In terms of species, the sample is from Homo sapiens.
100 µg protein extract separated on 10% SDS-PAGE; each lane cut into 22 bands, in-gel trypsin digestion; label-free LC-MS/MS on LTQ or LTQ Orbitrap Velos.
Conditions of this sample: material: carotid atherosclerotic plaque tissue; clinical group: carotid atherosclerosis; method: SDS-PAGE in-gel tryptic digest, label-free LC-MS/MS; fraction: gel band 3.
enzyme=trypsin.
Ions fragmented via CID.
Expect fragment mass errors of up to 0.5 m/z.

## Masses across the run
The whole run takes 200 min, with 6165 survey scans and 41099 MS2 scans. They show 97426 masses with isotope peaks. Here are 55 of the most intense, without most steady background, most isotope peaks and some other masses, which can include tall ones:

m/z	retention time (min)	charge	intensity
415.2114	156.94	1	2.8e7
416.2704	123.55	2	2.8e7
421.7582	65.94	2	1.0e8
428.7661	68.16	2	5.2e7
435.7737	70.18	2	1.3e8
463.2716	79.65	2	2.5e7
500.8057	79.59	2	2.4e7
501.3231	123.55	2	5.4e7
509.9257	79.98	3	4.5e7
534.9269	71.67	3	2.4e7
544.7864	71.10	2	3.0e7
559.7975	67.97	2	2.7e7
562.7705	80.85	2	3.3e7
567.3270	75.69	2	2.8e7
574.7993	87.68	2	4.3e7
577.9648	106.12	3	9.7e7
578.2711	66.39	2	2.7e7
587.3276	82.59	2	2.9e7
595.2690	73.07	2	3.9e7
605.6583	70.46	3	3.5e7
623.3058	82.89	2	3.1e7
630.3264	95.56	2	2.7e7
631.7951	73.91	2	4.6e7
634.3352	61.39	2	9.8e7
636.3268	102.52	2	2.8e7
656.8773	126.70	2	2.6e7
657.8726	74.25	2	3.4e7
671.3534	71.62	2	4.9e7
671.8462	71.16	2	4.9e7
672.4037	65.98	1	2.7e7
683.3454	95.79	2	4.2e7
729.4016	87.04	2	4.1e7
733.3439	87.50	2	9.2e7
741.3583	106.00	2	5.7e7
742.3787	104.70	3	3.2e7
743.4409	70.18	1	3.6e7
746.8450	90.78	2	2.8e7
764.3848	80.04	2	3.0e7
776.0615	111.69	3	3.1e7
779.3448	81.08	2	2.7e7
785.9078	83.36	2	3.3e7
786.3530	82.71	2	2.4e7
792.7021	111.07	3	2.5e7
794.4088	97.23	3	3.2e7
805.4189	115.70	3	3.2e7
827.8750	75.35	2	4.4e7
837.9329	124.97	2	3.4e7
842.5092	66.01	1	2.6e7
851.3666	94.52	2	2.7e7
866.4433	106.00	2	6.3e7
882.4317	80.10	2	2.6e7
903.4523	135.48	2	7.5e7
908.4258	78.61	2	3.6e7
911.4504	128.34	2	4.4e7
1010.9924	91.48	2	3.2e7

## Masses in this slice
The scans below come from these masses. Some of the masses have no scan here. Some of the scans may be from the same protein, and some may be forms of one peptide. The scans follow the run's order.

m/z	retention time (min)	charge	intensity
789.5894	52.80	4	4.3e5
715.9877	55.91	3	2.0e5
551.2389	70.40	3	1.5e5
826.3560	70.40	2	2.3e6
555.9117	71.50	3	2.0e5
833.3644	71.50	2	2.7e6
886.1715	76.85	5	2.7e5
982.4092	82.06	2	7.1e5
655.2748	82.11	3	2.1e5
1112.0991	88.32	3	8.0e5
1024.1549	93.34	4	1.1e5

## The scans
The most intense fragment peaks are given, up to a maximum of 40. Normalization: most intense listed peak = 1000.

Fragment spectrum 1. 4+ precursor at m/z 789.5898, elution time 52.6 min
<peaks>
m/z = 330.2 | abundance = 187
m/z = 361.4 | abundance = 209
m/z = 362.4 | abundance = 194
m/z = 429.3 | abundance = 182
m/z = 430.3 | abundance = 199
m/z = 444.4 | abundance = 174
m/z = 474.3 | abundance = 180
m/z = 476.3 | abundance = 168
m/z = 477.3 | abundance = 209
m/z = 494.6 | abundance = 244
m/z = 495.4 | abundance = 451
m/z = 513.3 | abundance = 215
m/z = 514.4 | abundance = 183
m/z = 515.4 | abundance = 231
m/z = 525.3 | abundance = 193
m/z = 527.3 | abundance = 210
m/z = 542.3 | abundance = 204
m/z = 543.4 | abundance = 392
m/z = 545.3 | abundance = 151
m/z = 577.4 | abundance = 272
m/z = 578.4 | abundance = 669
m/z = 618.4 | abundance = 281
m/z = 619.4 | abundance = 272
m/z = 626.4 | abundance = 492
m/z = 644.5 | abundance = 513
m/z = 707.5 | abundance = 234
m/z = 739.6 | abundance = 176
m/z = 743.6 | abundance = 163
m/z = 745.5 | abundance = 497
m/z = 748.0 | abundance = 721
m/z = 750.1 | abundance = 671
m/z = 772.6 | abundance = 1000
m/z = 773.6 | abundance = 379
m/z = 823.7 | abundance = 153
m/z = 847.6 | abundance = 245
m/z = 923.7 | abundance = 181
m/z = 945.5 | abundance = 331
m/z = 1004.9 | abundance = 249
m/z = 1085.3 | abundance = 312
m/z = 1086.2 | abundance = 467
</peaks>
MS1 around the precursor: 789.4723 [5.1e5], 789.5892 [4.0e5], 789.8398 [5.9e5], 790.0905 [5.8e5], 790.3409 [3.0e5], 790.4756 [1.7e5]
Peptide: not identified

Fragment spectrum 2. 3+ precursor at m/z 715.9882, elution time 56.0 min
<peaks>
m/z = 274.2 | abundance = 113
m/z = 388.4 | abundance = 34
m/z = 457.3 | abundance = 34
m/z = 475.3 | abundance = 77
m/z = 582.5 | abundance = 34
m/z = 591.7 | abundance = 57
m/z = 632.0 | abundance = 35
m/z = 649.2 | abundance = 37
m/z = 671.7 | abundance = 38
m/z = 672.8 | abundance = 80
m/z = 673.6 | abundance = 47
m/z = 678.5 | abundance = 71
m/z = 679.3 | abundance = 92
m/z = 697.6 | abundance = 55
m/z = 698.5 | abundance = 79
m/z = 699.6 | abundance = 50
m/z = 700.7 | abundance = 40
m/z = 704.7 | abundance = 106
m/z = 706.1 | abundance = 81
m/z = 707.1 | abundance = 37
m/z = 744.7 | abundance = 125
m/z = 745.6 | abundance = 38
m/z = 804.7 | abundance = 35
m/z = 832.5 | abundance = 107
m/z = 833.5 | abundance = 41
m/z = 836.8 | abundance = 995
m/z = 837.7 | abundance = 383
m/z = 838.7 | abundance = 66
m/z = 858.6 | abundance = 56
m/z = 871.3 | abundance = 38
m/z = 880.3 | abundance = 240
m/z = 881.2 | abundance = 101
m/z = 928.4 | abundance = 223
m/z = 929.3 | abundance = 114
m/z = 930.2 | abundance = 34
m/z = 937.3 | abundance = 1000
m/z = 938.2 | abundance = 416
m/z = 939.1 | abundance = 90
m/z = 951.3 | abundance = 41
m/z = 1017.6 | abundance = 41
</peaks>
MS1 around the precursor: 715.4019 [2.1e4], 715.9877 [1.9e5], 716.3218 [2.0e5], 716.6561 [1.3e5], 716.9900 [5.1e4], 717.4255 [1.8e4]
Peptide: LC[Carbamidomethyl]NSPSPQMNGKPC[Carbamidomethyl]EGE[Methyl]AR (prob. 40%); alternatively LC[Carbamidomethyl]NSPSPQMNGKPC[Carbamidomethyl]E[Methyl]GEAR (prob. 40%)
Source protein: Thrombospondin-1 (THBS1, P07996), if the peptide is right
Labelled peaks for the leading candidate:
y7	832.5
y9	1017.6
y11^2	632.0
y13^2	744.7
y15^2	836.8
y16^2	880.3
y17^2	937.3
b2	274.2
b3	388.4
b4	475.3
b4-H2O	457.3
y17-H2O^2 or y17-NH3^2	928.4
y7 iso1	833.5

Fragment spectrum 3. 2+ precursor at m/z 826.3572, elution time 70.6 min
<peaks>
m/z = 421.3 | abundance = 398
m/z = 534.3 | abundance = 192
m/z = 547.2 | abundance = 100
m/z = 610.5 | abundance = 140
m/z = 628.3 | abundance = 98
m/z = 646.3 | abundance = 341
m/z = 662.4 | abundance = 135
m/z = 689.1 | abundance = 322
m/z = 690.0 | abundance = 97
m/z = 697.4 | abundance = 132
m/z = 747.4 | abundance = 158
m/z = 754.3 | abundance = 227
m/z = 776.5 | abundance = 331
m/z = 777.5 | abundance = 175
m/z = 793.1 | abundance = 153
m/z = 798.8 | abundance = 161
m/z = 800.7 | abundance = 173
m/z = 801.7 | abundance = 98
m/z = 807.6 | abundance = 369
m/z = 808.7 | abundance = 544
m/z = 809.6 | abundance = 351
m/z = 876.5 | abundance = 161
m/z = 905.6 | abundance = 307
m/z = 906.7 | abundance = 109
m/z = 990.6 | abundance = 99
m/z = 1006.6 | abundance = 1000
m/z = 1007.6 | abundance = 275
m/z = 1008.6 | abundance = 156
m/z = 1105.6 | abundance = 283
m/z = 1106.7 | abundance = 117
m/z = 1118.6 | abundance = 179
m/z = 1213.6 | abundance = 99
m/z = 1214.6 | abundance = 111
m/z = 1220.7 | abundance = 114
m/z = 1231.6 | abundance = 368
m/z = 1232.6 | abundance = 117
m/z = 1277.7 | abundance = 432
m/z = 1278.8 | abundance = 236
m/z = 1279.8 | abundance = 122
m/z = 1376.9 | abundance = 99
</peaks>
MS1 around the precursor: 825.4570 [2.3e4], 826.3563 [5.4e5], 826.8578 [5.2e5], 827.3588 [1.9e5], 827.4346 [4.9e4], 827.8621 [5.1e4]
Peptide: DC[Carbamidomethyl]VGDVTENQIC[Carbamidomethyl]NK (prob. 99%)
Source protein: Thrombospondin-1 (THBS1, P07996)
Labelled peaks:
y3	421.3
y4	534.3
y5	662.4
y6	776.5
y7	905.6
y8	1006.6
y9	1105.6
y10	1220.7
y11	1277.7
y12	1376.9
y12^2	689.1
b5	547.2
b6	646.3
b7	747.4
b8	876.5
b9	990.6
b10	1118.6
b11	1231.6
b6-H2O	628.3
b11-H2O	1213.6
b11-NH3	1214.6
y6 iso1	777.5
y7 iso1	906.7
y8 iso1	1007.6
y9 iso1	1106.7
b11 iso1	1232.6
y11 iso1	1278.8

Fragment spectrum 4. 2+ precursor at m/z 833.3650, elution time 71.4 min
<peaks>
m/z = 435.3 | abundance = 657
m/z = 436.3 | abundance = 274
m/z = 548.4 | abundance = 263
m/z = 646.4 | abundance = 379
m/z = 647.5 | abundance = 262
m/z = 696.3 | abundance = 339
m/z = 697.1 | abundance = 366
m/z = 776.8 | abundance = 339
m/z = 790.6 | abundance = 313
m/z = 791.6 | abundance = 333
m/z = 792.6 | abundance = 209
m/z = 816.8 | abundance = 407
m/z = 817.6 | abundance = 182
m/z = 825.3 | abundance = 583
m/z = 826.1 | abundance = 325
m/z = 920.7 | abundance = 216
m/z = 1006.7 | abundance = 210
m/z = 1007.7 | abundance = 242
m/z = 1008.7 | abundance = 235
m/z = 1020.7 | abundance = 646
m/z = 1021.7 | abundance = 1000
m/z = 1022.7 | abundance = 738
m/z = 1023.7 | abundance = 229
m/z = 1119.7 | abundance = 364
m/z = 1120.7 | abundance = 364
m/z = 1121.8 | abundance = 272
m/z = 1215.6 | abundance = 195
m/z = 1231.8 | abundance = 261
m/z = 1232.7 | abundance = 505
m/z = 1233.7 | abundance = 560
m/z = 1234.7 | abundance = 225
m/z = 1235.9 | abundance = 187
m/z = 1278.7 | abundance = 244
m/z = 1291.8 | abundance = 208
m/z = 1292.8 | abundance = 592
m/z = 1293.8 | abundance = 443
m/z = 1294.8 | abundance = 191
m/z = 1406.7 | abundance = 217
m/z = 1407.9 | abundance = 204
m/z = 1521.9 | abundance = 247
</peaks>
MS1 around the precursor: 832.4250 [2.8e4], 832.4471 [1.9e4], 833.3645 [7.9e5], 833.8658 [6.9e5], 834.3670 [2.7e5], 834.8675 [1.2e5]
Against scan 3, the neutral mass is about 14.02 Da heavier. The peaks in common include scan 3's b6 and b11. Shifted by that mass: scan 3's y3 to 435.3, y4 to 548.4, y6 to 790.6, y8 to 1020.7, y9 to 1119.7.
Peptide: DC[Carbamidomethyl]VGDVTENQIC[Propionamide]NK (prob. 75%)
Source protein: Thrombospondin-1 (THBS1, P07996), if the peptide is right
Labelled peaks:
y3	435.3
y4	548.4
y6	790.6
y8	1020.7
y9	1119.7
y10	1234.7
y11	1291.8
b6	646.4
b11	1231.8
precursor-NH3^2	825.3
y10 iso1	1235.9

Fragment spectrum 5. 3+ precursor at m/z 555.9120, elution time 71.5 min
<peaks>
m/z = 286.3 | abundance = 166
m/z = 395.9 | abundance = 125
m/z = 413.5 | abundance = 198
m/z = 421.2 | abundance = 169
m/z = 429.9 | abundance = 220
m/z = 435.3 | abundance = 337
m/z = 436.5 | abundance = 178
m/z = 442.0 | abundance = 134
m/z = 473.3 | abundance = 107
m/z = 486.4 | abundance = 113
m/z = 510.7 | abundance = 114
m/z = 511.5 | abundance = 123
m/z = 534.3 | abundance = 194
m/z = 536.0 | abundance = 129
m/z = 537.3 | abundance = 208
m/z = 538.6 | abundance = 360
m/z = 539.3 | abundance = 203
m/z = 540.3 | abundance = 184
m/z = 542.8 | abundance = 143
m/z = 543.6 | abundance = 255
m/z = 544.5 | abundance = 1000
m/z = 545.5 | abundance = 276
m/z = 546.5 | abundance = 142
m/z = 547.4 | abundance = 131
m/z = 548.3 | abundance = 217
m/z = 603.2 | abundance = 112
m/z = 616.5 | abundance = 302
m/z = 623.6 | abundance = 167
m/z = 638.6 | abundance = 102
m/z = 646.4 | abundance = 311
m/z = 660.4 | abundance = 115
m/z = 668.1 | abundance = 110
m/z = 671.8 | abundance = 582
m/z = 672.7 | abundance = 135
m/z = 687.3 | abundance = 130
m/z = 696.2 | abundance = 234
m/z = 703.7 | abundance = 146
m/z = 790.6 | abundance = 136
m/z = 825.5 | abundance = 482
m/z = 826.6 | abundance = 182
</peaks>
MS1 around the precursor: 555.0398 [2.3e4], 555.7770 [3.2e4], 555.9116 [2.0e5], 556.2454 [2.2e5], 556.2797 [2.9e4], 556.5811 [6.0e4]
Peptide: DC[Carbamidomethyl]VGDVTENQIC[Propionamide]NK (prob. 40%)
Source protein: Thrombospondin-1 (THBS1, P07996), if the peptide is right
Labelled peaks:
y3	435.3
y4	548.3
y6	790.6
y6^2	395.9
y8^2	510.7
y12^2	696.2
b11^2	616.5
b12^2	703.7
b8-H2O^2	429.9
b6 or y11^2	646.4

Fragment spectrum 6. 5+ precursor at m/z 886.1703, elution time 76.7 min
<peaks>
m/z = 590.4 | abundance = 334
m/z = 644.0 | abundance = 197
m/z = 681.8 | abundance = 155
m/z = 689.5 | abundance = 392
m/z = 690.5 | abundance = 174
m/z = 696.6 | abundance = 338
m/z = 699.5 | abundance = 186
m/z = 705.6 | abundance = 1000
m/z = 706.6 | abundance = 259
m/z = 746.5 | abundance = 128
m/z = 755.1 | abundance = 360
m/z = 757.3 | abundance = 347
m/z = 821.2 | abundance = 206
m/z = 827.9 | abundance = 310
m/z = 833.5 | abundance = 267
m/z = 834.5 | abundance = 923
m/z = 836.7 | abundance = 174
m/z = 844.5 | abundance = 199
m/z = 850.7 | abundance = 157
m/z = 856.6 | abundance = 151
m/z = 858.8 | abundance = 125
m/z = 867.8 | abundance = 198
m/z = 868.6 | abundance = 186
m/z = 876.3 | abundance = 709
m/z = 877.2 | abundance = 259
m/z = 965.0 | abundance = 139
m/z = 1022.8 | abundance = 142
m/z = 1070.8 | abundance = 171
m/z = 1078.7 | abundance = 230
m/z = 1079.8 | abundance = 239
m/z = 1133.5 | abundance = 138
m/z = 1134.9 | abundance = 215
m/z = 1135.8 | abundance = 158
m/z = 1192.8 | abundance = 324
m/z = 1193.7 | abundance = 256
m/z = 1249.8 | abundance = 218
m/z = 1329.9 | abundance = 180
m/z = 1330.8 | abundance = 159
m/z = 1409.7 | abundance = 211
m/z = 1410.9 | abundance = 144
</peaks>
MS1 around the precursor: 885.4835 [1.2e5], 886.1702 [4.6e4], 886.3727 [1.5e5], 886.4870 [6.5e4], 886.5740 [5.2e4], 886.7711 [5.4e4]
Peptide: IGDTC[Carbamidomethyl]DNNQDIDEDGHQNNLDN[Deamidated]C[Carbamidomethyl]PYVPNANQADHDKDGK (prob. 30%); alternatively IGDTC[Carbamidomethyl]DNNQDIDEDGHQNN[Deamidated]LDNC[Carbamidomethyl]PYVPNANQADHDKDGK (prob. 15%); alternatively IGDTC[Carbamidomethyl]DNNQDIDEDGHQN[Deamidated]NLDNC[Carbamidomethyl]PYVPNANQADHDKDGK (prob. 10%); alternatively IGDTC[Carbamidomethyl]DNNQDIDEDGHQNNLDNC[Carbamidomethyl]PYVPNANQADHDKDGK at M+1 (prob. 10%)
Source protein: Thrombospondin-1 (THBS1, P07996), if the peptide is right
Labelled peaks for the leading candidate:
y6	699.5
y13	1409.7
y13^2	705.6
y14^2	755.1
y15^2	836.7
y19^2	1079.8
b10	1133.5
b19^2	1078.7
b20^2	1134.9
b21^2	1192.8
b23^2	1329.9
y18^2 or y27^3	1022.8
y13 iso1	1410.9

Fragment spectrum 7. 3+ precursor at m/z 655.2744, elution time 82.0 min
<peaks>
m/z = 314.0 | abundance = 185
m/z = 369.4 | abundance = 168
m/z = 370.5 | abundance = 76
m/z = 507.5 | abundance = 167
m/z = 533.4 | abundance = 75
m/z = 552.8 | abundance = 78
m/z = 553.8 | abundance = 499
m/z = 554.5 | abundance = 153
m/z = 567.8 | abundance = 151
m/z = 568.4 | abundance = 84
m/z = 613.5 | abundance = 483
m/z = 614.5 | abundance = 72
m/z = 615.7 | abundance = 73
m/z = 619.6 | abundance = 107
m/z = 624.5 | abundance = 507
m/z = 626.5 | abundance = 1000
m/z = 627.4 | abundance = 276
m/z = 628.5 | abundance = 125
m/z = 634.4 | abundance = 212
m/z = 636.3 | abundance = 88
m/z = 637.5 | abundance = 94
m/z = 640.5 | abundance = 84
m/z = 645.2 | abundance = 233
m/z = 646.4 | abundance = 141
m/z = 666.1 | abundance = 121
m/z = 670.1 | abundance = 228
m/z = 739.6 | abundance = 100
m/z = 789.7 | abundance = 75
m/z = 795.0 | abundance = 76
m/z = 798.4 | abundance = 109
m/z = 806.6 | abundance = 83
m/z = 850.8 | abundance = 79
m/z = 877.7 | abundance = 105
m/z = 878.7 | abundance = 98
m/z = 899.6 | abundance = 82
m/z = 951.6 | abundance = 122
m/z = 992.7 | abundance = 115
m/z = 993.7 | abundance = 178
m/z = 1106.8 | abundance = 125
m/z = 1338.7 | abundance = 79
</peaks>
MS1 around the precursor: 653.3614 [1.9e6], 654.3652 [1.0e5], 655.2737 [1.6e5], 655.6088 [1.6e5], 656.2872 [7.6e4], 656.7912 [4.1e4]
Peptide: unassigned

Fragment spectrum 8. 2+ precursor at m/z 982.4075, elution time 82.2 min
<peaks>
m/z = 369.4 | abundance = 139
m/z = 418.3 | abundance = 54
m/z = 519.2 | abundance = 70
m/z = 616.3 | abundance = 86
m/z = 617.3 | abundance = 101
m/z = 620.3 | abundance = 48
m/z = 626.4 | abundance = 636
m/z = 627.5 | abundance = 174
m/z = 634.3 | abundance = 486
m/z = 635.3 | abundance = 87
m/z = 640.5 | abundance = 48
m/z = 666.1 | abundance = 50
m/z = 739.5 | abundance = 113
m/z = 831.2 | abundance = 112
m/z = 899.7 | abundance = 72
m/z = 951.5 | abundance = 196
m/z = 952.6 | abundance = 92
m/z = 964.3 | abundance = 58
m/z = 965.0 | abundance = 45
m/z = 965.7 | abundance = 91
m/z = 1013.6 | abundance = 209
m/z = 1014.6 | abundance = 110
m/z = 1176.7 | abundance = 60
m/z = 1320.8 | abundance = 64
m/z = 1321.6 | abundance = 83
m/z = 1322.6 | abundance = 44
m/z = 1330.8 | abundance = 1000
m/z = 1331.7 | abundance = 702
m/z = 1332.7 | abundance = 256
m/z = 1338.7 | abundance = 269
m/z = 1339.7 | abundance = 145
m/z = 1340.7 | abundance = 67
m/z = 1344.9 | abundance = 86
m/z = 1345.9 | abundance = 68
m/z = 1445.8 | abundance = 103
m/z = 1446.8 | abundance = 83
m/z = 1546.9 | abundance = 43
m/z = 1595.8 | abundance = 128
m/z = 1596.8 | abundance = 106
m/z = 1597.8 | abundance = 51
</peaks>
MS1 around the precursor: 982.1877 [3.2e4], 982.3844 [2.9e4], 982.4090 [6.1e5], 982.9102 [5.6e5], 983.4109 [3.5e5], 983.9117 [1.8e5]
Peptide: C[Propionamide]ENTDPGYNC[Carbamidomethyl]LPC[Carbamidomethyl]PPR (prob. 70%)
Source protein: Thrombospondin-1 (THBS1, P07996), if the peptide is right
Labelled peaks:
y3	369.4
y5	626.4
y6	739.5
y7	899.7
y8	1013.6
y9	1176.7
y11	1330.8
y11^2	666.1
y12	1445.8
y13	1546.9
y14^2	831.2
b3	418.3
b4	519.2
b5	634.3
b8	951.5
b11	1338.7
b13	1595.8
b5-H2O	616.3
b5-NH3	617.3
b11-H2O	1320.8
b11-NH3	1321.6
y5 iso1	627.5
b5 iso1	635.3
b8 iso1	952.6
y8 iso1	1014.6
b11-NH3 iso1	1322.6
y11 iso1	1331.7
b11 iso1	1339.7
y12 iso1	1446.8
b13 iso1	1596.8

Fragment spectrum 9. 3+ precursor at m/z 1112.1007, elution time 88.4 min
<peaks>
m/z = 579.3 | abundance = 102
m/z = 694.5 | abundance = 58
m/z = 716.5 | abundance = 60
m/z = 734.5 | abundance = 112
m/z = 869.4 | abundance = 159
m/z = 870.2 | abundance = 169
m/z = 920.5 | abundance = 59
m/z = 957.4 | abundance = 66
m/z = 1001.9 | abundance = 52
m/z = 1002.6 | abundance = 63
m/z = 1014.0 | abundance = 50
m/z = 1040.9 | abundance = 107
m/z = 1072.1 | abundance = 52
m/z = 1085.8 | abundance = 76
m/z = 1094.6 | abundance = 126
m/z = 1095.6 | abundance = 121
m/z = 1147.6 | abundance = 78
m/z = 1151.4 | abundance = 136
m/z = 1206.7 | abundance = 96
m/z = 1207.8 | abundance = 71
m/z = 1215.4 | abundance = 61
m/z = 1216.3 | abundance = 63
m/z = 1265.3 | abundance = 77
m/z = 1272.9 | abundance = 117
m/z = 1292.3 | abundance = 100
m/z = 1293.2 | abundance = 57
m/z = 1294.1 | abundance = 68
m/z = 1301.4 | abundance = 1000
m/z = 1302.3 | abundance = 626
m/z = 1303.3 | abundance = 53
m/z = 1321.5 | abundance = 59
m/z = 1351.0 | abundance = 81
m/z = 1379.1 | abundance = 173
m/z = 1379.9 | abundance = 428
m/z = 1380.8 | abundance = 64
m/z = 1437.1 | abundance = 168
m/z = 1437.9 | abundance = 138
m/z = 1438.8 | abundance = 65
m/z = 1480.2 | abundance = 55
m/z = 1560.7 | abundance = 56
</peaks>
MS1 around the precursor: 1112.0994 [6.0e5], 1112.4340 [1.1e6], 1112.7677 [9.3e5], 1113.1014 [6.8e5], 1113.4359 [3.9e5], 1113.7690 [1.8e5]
Peptide: DTDMDGVGDQC[Carbamidomethyl]DNC[Propionamide]PLEHNPDQLDSDSDR (prob. 35%)
Source protein: Thrombospondin-1 (THBS1, P07996), if the peptide is right
Labelled peaks:
y5	579.3
y6	694.5
y10	1147.6
y15^2	869.4
y19^2	1151.4
y20^2	1215.4
y21^2	1272.9
y22^2	1301.4
y23^2	1351.0
b7	734.5
b19^2	1094.6
b23^2	1321.5
b7-H2O	716.5
y22-H2O^2 or b12-NH3	1292.3

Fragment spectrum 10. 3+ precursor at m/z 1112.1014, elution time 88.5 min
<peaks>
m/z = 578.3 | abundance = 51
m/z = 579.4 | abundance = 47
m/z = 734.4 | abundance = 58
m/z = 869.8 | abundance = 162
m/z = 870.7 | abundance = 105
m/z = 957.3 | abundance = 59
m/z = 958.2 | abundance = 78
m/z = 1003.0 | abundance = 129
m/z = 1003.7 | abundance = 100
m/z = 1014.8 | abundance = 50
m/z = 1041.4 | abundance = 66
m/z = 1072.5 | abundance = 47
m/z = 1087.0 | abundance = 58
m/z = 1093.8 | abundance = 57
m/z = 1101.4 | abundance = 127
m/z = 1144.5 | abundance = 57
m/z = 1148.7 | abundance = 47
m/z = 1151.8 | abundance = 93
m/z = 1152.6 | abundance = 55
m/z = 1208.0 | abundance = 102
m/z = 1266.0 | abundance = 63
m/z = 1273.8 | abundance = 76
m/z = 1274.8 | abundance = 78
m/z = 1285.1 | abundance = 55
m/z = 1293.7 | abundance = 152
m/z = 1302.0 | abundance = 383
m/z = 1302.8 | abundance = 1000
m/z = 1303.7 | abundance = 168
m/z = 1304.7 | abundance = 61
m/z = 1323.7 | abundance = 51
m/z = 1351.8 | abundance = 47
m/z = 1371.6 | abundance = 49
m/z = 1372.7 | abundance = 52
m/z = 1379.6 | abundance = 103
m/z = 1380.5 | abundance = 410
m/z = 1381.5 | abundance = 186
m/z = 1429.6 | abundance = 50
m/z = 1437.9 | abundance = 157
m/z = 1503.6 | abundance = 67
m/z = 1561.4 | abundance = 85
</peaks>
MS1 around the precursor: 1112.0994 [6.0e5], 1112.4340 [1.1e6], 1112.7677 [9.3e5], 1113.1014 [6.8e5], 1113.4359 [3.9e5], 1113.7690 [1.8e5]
Peptide: unidentified

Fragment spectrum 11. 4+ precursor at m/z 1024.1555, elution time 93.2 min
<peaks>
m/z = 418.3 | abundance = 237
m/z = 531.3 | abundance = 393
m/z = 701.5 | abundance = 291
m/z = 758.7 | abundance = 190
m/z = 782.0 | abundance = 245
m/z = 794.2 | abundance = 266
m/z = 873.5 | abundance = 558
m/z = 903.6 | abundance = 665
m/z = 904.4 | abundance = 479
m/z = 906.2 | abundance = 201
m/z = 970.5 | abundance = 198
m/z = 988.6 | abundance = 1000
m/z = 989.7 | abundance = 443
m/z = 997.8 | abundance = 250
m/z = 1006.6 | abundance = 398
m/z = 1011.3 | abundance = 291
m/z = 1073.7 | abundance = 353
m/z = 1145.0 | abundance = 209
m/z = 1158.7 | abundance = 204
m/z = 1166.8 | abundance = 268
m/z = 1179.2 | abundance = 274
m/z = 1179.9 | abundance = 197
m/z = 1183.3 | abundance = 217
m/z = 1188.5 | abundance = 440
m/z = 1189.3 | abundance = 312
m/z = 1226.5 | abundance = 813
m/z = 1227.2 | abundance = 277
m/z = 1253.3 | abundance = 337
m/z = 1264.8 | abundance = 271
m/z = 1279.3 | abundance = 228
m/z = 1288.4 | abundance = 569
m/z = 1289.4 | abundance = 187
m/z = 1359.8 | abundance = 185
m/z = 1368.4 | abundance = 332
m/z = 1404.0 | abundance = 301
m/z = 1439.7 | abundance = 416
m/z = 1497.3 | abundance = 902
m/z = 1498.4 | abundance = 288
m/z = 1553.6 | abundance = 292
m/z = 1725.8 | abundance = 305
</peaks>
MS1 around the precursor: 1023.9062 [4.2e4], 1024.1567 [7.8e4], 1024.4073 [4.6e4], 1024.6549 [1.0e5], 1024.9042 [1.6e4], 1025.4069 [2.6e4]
Peptide: C[Carbamidomethyl]DNC[Carbamidomethyl]PYNHNPDQADTDNN[Deamidated]GEGDAC[Carbamidomethyl]AADIDGDGILNER (prob. 30%); alternatively C[Carbamidomethyl]DNC[Carbamidomethyl]PYNHN[Deamidated]PDQADTDNNGEGDAC[Carbamidomethyl]AADIDGDGILNER (prob. 20%); alternatively C[Carbamidomethyl]DN[Deamidated]C[Carbamidomethyl]PYNHNPDQADTDNNGEGDAC[Carbamidomethyl]AADIDGDGILNER (prob. 15%); alternatively C[Carbamidomethyl]DNC[Carbamidomethyl]PYN[Deamidated]HNPDQADTDNNGEGDAC[Carbamidomethyl]AADIDGDGILNER (prob. 15%)
Source protein: Thrombospondin-1 (THBS1, P07996), if the peptide is right
Labelled peaks for the leading candidate:
y3	418.3
y4	531.3
y6	701.5
y8	873.5
y9	988.6
b12^2	758.7
b13^2	794.2
b18^2	1073.7
b20^2	1166.8
b22^2	1253.3
b23^2	1288.4
b24^2	1368.4
b25^2	1404.0
b26^2	1439.7
b27^2	1497.3
b28^2	1553.6
b32^2	1725.8
y9-H2O	970.5
b24-H2O^2	1359.8
y9 iso1	989.7

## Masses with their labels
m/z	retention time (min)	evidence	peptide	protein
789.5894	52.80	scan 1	no label	-
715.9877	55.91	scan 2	LC[Carbamidomethyl]NSPSPQMNGKPC[Carbamidomethyl]EGE[Methyl]AR (only a guess)	THBS1, if the peptide is right
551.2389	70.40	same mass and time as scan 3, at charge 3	DC[Carbamidomethyl]VGDVTENQIC[Carbamidomethyl]NK	THBS1
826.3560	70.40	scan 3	DC[Carbamidomethyl]VGDVTENQIC[Carbamidomethyl]NK	THBS1
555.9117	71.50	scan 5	DC[Carbamidomethyl]VGDVTENQIC[Propionamide]NK (only a guess)	THBS1, if the peptide is right
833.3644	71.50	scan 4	DC[Carbamidomethyl]VGDVTENQIC[Propionamide]NK (uncertain)	THBS1, if the peptide is right
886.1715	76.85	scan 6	IGDTC[Carbamidomethyl]DNNQDIDEDGHQNNLDN[Deamidated]C[Carbamidomethyl]PYVPNANQADHDKDGK (only a guess)	THBS1, if the peptide is right
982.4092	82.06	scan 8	C[Propionamide]ENTDPGYNC[Carbamidomethyl]LPC[Carbamidomethyl]PPR (uncertain)	THBS1, if the peptide is right
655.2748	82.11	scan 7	no label	-
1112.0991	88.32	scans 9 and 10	DTDMDGVGDQC[Carbamidomethyl]DNC[Propionamide]PLEHNPDQLDSDSDR (only a guess)	THBS1, if the peptide is right
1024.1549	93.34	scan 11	C[Carbamidomethyl]DNC[Carbamidomethyl]PYNHNPDQADTDNN[Deamidated]GEGDAC[Carbamidomethyl]AADIDGDGILNER (only a guess)	THBS1, if the peptide is right